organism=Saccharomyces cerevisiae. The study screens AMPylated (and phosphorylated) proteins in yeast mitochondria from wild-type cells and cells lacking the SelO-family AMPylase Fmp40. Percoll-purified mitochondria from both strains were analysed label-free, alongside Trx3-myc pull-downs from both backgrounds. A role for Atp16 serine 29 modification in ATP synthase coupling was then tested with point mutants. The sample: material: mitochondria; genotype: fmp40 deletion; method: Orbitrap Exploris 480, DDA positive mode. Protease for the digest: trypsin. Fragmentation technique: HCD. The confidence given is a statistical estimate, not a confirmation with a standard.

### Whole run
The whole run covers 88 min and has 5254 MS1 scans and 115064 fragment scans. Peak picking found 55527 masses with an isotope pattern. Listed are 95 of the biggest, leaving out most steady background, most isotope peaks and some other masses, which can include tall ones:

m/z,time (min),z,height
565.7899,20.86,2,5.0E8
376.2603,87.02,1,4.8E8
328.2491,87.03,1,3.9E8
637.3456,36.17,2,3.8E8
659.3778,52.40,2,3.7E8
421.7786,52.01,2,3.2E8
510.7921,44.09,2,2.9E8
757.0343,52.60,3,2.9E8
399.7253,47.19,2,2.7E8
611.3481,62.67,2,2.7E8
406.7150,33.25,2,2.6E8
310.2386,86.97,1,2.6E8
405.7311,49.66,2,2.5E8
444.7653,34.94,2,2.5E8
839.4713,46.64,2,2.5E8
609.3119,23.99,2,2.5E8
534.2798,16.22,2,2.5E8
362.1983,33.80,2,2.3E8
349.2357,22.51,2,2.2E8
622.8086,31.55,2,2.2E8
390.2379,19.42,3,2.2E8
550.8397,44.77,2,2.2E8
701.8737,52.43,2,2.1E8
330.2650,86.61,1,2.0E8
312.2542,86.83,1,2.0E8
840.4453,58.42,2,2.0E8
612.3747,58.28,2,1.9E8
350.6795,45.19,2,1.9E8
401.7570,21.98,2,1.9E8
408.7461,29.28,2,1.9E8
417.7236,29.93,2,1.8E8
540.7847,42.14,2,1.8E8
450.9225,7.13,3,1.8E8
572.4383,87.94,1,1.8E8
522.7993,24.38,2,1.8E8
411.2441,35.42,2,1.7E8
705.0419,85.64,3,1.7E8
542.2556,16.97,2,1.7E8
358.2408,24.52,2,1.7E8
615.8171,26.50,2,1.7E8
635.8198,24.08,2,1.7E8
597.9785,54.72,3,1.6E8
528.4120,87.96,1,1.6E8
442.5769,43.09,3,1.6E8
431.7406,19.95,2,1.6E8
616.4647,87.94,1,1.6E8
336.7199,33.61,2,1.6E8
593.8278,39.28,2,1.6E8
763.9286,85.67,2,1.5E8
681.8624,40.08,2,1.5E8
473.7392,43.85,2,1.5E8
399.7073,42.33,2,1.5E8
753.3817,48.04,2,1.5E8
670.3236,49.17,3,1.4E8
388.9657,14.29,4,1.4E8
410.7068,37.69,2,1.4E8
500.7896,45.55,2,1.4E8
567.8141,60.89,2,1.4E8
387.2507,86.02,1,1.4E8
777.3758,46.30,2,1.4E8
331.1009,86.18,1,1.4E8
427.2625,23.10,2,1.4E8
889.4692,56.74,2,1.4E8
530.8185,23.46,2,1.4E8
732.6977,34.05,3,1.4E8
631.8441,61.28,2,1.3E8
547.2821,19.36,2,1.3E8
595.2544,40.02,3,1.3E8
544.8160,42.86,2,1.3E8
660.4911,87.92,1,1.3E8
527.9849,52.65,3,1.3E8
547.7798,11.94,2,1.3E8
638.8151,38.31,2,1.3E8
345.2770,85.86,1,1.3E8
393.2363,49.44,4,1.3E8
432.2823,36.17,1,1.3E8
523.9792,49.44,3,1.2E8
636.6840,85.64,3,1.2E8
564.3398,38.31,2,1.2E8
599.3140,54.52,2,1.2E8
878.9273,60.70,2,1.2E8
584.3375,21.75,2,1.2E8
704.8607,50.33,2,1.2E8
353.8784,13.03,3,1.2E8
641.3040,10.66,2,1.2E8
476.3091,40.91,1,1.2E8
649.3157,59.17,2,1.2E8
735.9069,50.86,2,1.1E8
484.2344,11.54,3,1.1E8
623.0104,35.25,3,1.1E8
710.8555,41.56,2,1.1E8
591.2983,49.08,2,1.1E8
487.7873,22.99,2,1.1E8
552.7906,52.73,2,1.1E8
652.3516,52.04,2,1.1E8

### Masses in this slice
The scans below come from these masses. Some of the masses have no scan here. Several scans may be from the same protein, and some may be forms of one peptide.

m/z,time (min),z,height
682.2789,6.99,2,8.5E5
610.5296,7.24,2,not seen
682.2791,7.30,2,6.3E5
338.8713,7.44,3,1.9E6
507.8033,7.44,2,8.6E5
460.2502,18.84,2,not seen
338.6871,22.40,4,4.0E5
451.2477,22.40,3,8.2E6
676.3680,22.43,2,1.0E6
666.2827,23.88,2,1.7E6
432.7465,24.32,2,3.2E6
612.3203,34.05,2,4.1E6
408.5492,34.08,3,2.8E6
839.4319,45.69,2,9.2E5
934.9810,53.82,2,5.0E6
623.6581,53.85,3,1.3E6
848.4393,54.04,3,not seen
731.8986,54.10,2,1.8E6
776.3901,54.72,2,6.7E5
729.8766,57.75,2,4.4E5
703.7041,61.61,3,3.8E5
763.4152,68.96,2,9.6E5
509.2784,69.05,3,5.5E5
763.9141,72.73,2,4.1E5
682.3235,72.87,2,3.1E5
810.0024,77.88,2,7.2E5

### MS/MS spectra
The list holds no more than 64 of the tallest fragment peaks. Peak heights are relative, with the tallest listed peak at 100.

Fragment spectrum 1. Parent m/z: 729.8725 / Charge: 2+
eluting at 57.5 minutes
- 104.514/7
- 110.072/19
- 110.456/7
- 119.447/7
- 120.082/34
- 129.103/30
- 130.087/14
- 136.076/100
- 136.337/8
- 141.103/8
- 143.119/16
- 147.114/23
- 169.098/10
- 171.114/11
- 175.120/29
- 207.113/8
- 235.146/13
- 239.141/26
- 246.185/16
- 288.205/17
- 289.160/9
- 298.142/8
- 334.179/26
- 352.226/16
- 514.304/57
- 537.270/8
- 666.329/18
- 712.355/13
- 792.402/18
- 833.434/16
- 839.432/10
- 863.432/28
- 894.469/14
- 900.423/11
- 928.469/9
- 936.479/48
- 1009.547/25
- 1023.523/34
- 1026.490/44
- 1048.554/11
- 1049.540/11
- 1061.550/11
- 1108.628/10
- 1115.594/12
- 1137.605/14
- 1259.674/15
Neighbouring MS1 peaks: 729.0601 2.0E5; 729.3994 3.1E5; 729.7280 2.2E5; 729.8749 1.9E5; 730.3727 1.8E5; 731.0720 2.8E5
Interpreted peaks:
136.076  Y immonium
143.119  a2
171.114  b2
175.120  y1
288.205  y2
334.179  b3
514.304  y4
792.402  y6
863.432  y7
1026.490  y8
Call: GLYVYAYDPELR [almost certain]

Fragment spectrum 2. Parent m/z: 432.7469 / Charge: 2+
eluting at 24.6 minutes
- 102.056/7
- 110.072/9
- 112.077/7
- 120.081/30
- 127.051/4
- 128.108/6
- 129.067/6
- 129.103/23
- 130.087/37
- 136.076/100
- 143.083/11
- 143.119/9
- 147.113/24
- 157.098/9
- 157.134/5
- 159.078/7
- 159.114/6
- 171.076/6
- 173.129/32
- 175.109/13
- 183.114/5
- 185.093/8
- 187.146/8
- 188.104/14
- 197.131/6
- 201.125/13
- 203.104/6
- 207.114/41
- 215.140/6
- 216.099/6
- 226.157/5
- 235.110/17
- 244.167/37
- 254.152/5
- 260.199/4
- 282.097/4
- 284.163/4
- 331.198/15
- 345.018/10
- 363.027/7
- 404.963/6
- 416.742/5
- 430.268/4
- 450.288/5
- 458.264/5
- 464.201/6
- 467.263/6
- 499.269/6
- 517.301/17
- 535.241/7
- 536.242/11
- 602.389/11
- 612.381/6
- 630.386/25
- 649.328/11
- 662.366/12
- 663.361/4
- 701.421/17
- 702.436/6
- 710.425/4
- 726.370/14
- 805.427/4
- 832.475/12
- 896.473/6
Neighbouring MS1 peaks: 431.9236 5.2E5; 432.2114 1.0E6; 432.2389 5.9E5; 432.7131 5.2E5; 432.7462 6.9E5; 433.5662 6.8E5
Interpreted peaks:
129.103  y1-H2O
130.087  y1-NH3
136.076  Y immonium
147.113  y1
157.098  SP-CO internal
173.129  LS-CO internal
183.114  LS-H2O internal
185.093  SP internal
201.125  LS internal
207.114  a2
226.157  y2-H2O
235.110  b2
244.167  y2
284.163  VSP internal
331.198  y3
430.268  y4
517.301  y5
612.381  y6-H2O
630.386  y6
701.421  y7
Call: YALSVSPK [almost certain]

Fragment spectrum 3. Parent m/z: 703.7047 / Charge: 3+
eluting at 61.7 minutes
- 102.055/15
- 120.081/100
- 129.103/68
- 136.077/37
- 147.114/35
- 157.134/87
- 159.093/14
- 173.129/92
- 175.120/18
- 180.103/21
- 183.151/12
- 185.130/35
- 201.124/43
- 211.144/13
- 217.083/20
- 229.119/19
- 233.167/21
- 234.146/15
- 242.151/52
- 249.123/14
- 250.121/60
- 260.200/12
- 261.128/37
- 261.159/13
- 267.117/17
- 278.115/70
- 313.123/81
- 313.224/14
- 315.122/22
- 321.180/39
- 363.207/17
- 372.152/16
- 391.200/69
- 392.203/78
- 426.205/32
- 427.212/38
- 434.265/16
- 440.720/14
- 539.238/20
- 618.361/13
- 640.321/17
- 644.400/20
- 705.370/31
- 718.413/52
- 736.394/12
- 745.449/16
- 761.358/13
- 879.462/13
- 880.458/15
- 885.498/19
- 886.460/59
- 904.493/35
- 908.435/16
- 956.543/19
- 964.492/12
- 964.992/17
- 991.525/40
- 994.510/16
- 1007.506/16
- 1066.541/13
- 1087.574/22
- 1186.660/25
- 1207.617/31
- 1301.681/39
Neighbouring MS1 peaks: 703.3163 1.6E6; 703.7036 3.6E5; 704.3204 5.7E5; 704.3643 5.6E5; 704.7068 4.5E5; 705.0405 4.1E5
Interpreted peaks:
102.055  E immonium
120.081  F immonium
129.103  y1-H2O
147.114  y1
233.167  a2
234.146  y2
261.159  b2
321.180  y3
434.265  y4
644.400  y6
745.449  y7
761.358  b6
886.460  b15-NH3^2
908.435  b7
956.543  y9-NH3
1007.506  b8
Call: FLDDRNFVEVETPILSSK [almost certain]

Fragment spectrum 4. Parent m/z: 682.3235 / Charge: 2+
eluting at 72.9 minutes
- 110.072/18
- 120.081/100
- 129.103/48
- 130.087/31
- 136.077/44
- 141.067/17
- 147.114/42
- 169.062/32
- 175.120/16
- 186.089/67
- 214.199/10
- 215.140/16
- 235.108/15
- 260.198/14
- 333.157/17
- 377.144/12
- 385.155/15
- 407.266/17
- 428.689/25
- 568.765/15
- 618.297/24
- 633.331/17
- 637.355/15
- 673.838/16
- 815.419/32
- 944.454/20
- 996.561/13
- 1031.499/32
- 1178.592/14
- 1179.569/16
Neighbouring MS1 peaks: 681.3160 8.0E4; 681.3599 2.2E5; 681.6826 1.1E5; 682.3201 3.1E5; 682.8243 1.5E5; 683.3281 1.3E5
Interpreted peaks:
120.081  F immonium
129.103  y1-H2O
130.087  y1-NH3
136.077  Y immonium
147.114  y1
169.062  b2-NH3
186.089  b2
235.108  FS internal
260.198  y2
333.157  b3
407.266  y3
815.419  y6
944.454  y7
1031.499  y8
Call: ANFSEYMNFLK [almost certain]

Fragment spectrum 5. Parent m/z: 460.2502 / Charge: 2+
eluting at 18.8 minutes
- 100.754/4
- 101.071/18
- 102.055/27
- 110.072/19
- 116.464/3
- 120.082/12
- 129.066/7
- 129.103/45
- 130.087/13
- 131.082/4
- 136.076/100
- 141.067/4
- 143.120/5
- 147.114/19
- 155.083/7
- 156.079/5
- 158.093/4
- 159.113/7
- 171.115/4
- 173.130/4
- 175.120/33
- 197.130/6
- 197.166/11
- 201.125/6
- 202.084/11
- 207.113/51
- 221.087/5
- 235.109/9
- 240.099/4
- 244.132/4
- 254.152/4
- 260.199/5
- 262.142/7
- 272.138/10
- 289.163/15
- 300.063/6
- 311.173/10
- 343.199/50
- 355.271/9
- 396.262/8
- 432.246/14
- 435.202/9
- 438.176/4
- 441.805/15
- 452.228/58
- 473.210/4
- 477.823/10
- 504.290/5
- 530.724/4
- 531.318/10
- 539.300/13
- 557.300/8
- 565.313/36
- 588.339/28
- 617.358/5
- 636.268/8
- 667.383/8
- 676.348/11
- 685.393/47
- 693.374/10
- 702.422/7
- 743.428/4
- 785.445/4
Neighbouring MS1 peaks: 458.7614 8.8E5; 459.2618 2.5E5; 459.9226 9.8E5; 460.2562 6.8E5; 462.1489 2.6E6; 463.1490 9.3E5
Interpreted peaks:
129.103  y1-H2O
130.087  y1-NH3
136.076  Y immonium
143.120  GI-CO internal
147.114  y1
155.083  PG internal
171.115  GI internal
207.113  a2
235.109  b2
244.132  y2-H2O
254.152  PGV internal
262.142  y2
311.173  PGVG internal
343.199  y7^2
432.246  y4
531.318  y5
588.339  y6
667.383  y7-H2O
685.393  y7
Call: YAPGVGIDK [almost certain]
Looks chimeric with: KILSNEQIYNR (3+, m/z 459.92): y1 175.120, y2 289.163, b3 355.271, y3 452.228, y4 565.313, y5 693.374

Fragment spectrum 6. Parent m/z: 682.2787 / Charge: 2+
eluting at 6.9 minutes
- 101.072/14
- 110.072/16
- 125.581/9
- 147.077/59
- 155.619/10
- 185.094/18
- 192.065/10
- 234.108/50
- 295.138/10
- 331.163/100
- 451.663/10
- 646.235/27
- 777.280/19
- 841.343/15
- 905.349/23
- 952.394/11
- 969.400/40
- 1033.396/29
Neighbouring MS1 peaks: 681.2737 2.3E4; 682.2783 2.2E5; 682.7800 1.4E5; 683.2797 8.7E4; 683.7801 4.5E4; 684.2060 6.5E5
Interpreted peaks:
101.072  Q immonium
110.072  H immonium
147.077  y1
185.094  PS internal
234.108  y2
331.163  y3
646.235  b5
777.280  b6
841.343  b7-CH4SO
969.400  b8-CH4SO
1033.396  b8
Call: HVM(ox)M(ox)DMQQPSQ [highly likely]

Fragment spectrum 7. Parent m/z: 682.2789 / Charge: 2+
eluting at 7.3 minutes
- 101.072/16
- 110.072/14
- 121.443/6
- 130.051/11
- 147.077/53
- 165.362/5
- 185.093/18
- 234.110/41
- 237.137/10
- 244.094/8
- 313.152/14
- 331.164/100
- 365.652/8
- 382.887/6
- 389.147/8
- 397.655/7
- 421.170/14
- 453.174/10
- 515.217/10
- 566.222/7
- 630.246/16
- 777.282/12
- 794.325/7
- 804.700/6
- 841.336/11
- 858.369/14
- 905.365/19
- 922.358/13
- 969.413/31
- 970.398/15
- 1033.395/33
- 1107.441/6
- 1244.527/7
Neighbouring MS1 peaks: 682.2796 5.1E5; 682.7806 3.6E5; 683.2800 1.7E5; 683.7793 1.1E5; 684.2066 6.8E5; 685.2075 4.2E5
Same precursor as scan 6 and at about the same time. A modification may sit on another residue here, which would move the fragments between the two sites. Recurring here: that scan's b6, b8, y1, y2 and y3.
Interpreted peaks:
101.072  Q immonium
110.072  H immonium
130.051  y1-NH3
147.077  y1
185.093  PS internal
234.110  y2
237.137  b2
313.152  y3-H2O
331.164  y3
389.147  b6^2
453.174  b7^2
515.217  b4
630.246  b5
777.282  b6
841.336  b7-CH4SO
1033.395  b8
Call: HVM(ox)MDM(ox)QQPSQ [about even]; or HVMM(ox)DM(ox)QQPSQ [about even]
Same sequence; the site is what is uncertain.

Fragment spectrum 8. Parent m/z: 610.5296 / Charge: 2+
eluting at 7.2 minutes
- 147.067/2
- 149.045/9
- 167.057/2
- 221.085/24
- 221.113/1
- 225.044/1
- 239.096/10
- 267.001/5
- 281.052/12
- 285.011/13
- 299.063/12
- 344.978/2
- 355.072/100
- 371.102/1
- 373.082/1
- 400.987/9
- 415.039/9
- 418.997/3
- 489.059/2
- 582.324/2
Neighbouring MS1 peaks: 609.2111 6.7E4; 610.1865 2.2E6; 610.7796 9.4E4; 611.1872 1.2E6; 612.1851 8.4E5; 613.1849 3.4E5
Interpreted peaks: nothing assigned
Call: no peptide assigned

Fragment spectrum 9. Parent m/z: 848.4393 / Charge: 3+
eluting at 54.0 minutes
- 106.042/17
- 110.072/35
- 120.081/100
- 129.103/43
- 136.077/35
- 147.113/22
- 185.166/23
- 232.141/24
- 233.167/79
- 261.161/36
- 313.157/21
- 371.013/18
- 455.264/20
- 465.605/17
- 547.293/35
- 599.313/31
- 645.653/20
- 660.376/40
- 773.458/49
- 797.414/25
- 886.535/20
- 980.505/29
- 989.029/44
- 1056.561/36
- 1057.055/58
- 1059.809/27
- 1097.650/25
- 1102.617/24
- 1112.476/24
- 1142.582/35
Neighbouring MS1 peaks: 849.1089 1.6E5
Interpreted peaks:
110.072  H immonium
120.081  F immonium
232.141  y2
233.167  a2
261.161  b2
547.293  y5
660.376  y6
773.458  y7
797.414  b8-NH3
886.535  y8
1056.561  y19^2
1057.055  y19^2 M+1
1097.650  y10
Call: FLGNPATLHHEDNPNLLLSIN(deam)GR [highly likely]

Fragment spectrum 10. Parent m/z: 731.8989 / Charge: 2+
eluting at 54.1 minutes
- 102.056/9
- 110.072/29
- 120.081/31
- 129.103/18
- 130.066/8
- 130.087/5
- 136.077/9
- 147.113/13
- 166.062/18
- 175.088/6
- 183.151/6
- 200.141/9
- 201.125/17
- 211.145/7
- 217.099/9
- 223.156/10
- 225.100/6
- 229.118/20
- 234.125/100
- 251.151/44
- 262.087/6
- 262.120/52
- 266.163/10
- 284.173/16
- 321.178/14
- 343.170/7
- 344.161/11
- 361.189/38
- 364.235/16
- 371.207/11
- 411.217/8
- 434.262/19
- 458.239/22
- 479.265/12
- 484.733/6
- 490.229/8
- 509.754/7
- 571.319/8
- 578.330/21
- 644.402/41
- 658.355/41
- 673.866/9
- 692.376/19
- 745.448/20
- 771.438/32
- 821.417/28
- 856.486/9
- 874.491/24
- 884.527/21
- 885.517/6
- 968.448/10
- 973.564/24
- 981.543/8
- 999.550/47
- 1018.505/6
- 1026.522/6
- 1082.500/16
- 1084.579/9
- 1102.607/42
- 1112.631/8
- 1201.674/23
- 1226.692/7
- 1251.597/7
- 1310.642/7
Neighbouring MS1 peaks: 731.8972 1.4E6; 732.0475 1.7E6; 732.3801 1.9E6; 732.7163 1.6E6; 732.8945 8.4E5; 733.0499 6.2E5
Relative to scan 3, this peptide measures about 646.31 Da lighter. The peaks in common include that scan's y1, y3, y4, y6 and y7. Moved by the same mass: that scan's b7 to 262.120 (b2 here), b8 to 361.189 (b3 here).
Interpreted peaks:
102.056  E immonium
120.081  F immonium
129.103  y1-H2O
130.087  y1-NH3
147.113  y1
183.151  PI-CO internal
201.125  LS internal
211.145  PI internal
229.118  VE internal
234.125  a2
262.120  b2
321.178  y3
344.161  b3-NH3
361.189  b3
434.262  y4
490.229  b4
644.402  y6
745.448  y7
856.486  y8-H2O
874.491  y8
973.564  y9
1102.607  y10
1201.674  y11
Call: NFVEVETPILSSK [almost certain]
Looks chimeric with: IHIDVNEM(ox)NIDLLSISSHK (3+, m/z 732.05): b2 251.151, y2 284.173, b3 364.235, y3 371.207, y4 458.239, b4 479.265, y5 571.319, b5 578.330, y6 658.355, b6 692.376, y7 771.438, b7 821.417, y8 884.527, y9 999.550, b9 1082.500, y10 1112.631

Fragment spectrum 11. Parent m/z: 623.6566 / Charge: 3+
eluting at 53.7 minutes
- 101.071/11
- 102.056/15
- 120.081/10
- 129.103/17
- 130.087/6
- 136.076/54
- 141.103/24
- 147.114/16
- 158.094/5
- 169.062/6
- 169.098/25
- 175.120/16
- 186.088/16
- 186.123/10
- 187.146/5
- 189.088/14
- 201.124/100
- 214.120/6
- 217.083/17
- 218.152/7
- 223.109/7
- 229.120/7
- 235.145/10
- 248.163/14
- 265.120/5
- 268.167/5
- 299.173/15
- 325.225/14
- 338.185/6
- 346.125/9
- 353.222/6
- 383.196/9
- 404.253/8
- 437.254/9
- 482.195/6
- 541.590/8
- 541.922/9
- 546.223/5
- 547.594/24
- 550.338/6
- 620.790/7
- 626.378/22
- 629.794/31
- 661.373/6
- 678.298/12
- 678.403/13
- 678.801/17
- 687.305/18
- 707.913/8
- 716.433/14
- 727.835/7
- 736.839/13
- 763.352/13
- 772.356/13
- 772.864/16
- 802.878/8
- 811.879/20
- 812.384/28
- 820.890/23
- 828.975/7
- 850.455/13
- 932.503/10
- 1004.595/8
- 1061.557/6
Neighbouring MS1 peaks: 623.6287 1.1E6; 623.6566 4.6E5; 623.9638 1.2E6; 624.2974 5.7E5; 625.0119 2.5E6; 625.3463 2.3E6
Interpreted peaks:
101.071  Q immonium
102.056  E immonium
120.081  F immonium
129.103  y1-H2O
130.087  y1-NH3
136.076  Y immonium
147.114  y1
158.094  a2
169.062  b2-NH3
186.088  b2
201.124  y2-NH3
218.152  y2
346.125  ESE internal
404.253  y4
716.433  y7
932.503  y9
1061.557  y10
Call: GQQFALYESEAQLSVAK [highly likely]

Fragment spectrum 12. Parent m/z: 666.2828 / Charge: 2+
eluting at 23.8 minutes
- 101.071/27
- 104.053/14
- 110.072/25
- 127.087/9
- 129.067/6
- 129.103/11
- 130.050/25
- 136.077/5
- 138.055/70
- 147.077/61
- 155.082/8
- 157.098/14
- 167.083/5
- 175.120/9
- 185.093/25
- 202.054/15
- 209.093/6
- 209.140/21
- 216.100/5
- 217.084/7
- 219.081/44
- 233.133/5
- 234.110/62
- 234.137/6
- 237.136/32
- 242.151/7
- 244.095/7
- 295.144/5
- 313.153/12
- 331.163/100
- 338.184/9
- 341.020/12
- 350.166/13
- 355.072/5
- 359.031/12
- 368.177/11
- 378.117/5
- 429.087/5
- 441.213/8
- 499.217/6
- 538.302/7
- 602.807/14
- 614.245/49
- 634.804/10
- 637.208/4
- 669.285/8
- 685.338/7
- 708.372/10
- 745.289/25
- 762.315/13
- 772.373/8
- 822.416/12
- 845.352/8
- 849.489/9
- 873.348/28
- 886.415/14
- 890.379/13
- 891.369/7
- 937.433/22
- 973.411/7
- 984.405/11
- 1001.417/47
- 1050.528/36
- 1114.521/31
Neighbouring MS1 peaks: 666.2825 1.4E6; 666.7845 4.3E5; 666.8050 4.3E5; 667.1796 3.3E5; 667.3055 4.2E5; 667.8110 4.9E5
Relative to scan 6, this peptide measures about 31.99 Da lighter. Shared peaks include that scan's y1, y2 and y3. Moved by the same mass: scan 6's b5 to 614.245, b6 to 745.289.
Interpreted peaks:
101.071  Q immonium
104.053  M immonium
110.072  H immonium
129.067  y1-H2O
130.050  y1-NH3
147.077  y1
157.098  PS-CO internal
167.083  PS-H2O internal
185.093  PS internal
209.140  a2
216.100  y2-H2O
217.084  y2-NH3
234.110  y2
237.136  b2
313.153  y3-H2O
331.163  y3
350.166  b3-H2O
368.177  b3
378.117  MMD internal
441.213  y4-H2O
499.217  b4
614.245  b5
745.289  b6
845.352  a7
873.348  b7
Call: HVMMDMQQPSQ [almost certain]

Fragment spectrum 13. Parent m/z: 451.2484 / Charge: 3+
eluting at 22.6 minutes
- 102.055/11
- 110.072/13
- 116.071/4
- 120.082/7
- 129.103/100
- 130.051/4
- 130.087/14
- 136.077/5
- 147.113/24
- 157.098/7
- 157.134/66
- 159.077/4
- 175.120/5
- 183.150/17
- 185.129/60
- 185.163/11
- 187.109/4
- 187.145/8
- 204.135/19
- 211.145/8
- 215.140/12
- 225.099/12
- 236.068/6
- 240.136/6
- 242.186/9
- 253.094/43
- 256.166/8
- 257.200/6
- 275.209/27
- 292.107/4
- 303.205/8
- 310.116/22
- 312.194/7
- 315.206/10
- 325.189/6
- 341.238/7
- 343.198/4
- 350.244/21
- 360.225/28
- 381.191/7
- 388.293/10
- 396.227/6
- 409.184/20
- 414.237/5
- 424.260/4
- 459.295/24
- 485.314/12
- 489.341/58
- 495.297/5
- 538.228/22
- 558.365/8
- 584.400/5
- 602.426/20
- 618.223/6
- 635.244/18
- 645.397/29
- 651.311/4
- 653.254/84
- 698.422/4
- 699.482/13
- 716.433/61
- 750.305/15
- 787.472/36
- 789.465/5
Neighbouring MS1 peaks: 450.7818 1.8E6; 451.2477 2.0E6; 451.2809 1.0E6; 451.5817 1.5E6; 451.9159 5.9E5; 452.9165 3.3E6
Interpreted peaks:
102.055  E immonium
110.072  H immonium
129.103  y1-H2O
130.087  y1-NH3
147.113  y1
225.099  a2
253.094  b2
257.200  y2-H2O
275.209  y2
292.107  b3-H2O
310.116  b3
312.194  PLT internal
341.238  y6-H2O^2
350.244  y6^2
381.191  a4
388.293  y3
409.184  b4
489.341  y4
538.228  b5
602.426  y5
635.244  b6-H2O
653.254  b6
699.482  y6
750.305  b7
Call: DHGVEDPLTLKK [almost certain]

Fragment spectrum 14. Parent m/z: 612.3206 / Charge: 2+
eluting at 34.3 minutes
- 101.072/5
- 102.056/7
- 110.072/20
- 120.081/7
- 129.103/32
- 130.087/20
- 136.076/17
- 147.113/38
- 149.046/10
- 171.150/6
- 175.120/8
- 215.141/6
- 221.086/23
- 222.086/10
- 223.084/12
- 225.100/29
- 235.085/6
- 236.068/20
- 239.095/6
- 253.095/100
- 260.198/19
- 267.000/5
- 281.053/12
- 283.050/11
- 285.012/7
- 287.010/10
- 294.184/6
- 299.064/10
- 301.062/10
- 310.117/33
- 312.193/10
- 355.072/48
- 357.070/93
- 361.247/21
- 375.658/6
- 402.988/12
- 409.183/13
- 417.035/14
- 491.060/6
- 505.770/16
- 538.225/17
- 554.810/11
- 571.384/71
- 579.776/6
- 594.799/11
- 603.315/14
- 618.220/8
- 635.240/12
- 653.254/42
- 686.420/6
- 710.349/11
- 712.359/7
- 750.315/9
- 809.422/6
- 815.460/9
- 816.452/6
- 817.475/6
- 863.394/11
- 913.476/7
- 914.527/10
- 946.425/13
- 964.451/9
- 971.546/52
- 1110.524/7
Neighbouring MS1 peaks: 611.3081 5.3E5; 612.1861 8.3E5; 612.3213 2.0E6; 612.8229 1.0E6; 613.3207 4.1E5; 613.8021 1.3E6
Relative to scan 13, this peptide measures about 128.10 Da lighter. Shared peaks include scan 13's b2, b3, b4, b5, b6, b7 and y1. Moved by the same mass: scan 13's y3 to 260.198 (y2 here), y4 to 361.247 (y3 here), y6 to 571.384 (y5 here).
Interpreted peaks:
102.056  E immonium
110.072  H immonium
129.103  y1-H2O
130.087  y1-NH3
147.113  y1
215.141  LT internal
225.100  a2
235.085  b2-H2O
253.095  b2
260.198  y2
294.184  PLT-H2O internal
310.117  b3
312.193  PLT internal
361.247  y3
375.658  b7^2
409.183  b4
538.225  b5
554.810  y10^2
571.384  y5
603.315  prec-H2O^2
635.240  b6-H2O
653.254  b6
686.420  y6
750.315  b7
815.460  y7
863.394  b8
914.527  y8
946.425  b9-H2O
964.451  b9
971.546  y9
Call: DHGVEDPLTLK [almost certain]

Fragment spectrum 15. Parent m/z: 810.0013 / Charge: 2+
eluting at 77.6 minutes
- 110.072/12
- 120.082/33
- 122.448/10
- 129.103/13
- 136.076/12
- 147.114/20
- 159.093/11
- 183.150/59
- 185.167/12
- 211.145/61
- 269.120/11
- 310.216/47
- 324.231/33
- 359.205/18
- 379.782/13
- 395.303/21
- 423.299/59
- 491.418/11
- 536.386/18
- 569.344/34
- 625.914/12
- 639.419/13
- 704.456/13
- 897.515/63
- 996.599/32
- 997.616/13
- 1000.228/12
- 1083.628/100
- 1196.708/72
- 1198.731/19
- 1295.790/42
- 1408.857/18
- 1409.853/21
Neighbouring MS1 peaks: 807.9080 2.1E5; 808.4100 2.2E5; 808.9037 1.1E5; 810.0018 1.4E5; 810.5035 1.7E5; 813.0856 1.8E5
Interpreted peaks:
183.150  a2
211.145  b2
310.216  PIV internal
324.231  b3
359.205  y3
395.303  a4
423.299  b4
536.386  b5
569.344  y5
897.515  y8
996.599  y9
1083.628  y10
1196.708  y11
1295.790  y12
1408.857  y13
1409.853  y13 M+1
Call: LPIVLSVSQLPLPSR [almost certain]

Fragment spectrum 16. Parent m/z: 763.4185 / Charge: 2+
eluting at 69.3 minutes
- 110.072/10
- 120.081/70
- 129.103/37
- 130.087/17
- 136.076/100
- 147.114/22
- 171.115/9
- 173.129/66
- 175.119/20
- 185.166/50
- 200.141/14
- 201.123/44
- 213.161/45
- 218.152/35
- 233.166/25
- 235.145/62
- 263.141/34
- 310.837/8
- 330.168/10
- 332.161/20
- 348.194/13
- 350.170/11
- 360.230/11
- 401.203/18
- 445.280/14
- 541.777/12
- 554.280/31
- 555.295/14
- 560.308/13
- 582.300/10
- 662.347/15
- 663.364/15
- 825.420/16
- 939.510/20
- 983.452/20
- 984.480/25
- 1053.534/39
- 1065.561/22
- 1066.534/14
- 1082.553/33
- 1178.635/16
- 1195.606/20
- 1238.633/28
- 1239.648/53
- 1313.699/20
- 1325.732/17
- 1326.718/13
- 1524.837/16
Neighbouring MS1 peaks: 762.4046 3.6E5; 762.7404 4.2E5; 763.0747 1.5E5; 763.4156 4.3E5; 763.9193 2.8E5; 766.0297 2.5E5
Interpreted peaks:
120.081  F immonium
129.103  y1-H2O
130.087  y1-NH3
136.076  Y immonium
147.114  y1
185.166  a2
213.161  b2
360.230  b3
662.347  y7
825.420  y8
1053.534  y10
1313.699  y12
Call: IVFIDLYNGSSGLK [highly likely]

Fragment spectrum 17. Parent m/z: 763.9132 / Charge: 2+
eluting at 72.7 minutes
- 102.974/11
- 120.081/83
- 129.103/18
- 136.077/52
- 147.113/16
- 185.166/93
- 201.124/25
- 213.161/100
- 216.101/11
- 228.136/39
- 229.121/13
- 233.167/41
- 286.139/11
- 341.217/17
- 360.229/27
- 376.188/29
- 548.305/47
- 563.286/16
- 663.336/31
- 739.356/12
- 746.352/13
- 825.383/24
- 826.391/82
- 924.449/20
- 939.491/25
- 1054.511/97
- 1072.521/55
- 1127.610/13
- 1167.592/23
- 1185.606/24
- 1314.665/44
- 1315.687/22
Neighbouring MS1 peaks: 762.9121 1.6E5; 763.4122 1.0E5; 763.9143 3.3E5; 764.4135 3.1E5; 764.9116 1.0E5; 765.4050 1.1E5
Relative to scan 16, this peptide measures about 0.99 Da heavier. Recurring here: that scan's b2, b3 and y1. Moved by the same mass: that scan's y7 to 663.336, y8 to 826.391, y10 to 1054.511, y12 to 1314.665.
Interpreted peaks:
120.081  F immonium
129.103  y1-H2O
136.077  Y immonium
147.113  y1
185.166  a2
201.124  ID-CO internal
213.161  b2
229.121  ID internal
360.229  b3
376.188  FID internal
548.305  y6
663.336  y7
826.391  y8
939.491  y9
1054.511  y10
1167.592  y11
1314.665  y12
Call: IVFIDLYN(deam)GSSGLK [almost certain]

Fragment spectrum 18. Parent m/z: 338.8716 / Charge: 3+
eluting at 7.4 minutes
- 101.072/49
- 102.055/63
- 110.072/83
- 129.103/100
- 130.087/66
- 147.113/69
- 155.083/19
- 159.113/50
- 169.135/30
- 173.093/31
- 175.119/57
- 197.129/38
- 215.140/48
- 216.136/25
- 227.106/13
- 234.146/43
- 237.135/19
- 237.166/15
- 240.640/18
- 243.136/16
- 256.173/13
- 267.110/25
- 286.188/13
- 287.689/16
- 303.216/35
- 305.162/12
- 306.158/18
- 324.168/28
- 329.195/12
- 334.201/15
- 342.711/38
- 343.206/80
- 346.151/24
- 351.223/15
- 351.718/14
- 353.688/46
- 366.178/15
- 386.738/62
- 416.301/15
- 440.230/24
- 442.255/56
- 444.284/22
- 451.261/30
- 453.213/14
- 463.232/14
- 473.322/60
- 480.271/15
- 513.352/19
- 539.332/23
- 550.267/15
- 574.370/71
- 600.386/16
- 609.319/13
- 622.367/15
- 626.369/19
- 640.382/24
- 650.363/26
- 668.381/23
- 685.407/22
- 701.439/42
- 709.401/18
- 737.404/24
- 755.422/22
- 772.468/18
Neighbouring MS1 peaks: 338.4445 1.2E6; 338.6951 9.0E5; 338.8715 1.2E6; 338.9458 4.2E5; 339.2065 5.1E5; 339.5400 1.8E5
Interpreted peaks:
102.055  E immonium
129.103  y1-H2O
130.087  y1-NH3
147.113  y1
215.140  a2
216.136  y2-H2O
234.146  y2
243.136  b2
329.195  ATR internal
342.711  y6-NH3^2
351.223  y6^2
386.738  y7^2
442.255  y8-H2O^2
444.284  y4
451.261  y8^2
600.386  y5
640.382  a6
650.363  b6-H2O
668.381  b6
701.439  y6
772.468  y7
Call: IEATRPLSK [almost certain]

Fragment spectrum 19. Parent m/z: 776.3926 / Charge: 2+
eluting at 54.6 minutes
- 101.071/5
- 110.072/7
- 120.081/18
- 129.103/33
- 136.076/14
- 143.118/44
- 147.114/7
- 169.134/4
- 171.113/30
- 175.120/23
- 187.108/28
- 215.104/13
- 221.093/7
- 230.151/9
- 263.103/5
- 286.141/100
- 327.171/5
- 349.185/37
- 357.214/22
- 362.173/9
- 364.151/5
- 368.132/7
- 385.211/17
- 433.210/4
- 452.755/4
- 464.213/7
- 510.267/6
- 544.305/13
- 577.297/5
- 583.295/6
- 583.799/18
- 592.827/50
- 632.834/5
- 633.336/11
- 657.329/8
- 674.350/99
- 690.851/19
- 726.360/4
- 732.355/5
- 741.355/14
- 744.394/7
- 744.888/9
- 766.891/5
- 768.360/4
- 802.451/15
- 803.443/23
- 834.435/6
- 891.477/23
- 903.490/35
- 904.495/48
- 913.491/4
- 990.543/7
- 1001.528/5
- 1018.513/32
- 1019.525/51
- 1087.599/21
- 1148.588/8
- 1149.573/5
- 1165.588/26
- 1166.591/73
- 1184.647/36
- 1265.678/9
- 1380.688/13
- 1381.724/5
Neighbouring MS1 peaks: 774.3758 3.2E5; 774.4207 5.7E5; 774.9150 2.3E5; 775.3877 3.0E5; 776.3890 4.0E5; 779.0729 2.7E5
Interpreted peaks:
120.081  F immonium
136.076  Y immonium
175.120  y1
221.093  b2
368.132  b3
544.305  y11^2
592.827  y12^2
657.329  y13-H2O^2
744.394  prec-CH4SO^2
891.477  y9
990.543  y10
1087.599  y11
1184.647  y12
Call: YGM(ox)PPVGGFGLGIDR [almost certain]

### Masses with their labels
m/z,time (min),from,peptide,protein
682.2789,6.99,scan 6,HVM(ox)M(ox)DMQQPSQ,MRPS17
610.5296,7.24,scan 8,unlabelled,-
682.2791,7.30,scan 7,HVM(ox)MDM(ox)QQPSQ (site uncertain),MRPS17
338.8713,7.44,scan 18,IEATRPLSK,MRPS17
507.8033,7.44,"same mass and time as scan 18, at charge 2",IEATRPLSK,MRPS17
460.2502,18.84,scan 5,YAPGVGIDK,DPM1
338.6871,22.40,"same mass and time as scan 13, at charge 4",DHGVEDPLTLKK,MRPS17
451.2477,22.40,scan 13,DHGVEDPLTLKK,MRPS17
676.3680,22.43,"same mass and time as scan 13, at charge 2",DHGVEDPLTLKK,MRPS17
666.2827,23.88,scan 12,HVMMDMQQPSQ,MRPS17
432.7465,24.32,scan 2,YALSVSPK,MPC1
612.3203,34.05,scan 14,DHGVEDPLTLK,MRPS17
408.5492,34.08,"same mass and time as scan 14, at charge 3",DHGVEDPLTLK,MRPS17
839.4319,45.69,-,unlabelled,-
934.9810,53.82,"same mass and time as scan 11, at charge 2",GQQFALYESEAQLSVAK,MRPS17
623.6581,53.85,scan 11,GQQFALYESEAQLSVAK,MRPS17
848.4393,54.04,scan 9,FLGNPATLHHEDNPNLLLSIN(deam)GR,MSK1
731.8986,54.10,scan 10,NFVEVETPILSSK,MSK1
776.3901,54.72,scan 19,YGM(ox)PPVGGFGLGIDR,MSK1
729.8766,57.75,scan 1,GLYVYAYDPELR,YPL245W
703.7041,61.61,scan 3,FLDDRNFVEVETPILSSK,MSK1
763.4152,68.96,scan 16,IVFIDLYNGSSGLK,MSK1
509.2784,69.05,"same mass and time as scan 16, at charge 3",IVFIDLYNGSSGLK,MSK1
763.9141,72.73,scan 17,IVFIDLYN(deam)GSSGLK,MSK1
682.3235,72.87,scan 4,ANFSEYMNFLK,MSK1
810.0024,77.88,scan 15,LPIVLSVSQLPLPSR,MSK1

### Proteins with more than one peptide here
- Scans 3, 4, 9, 10, 15, 16, 17 and 19: 7 peptides of Lysine--tRNA ligase, mitochondrial (MSK1, P32048). These scans cover residues 84-106, 117-130, 152-162, 190-204, 240-257 and 536-550 of its 576 residues.
- Scans 6, 7, 11, 12, 13, 14 and 18: 5 peptides of Small ribosomal subunit protein uS17m (MRPS17, Q03246). These scans cover residues 60-68, 82-98, 206-217 and 227-237 of its 237 residues.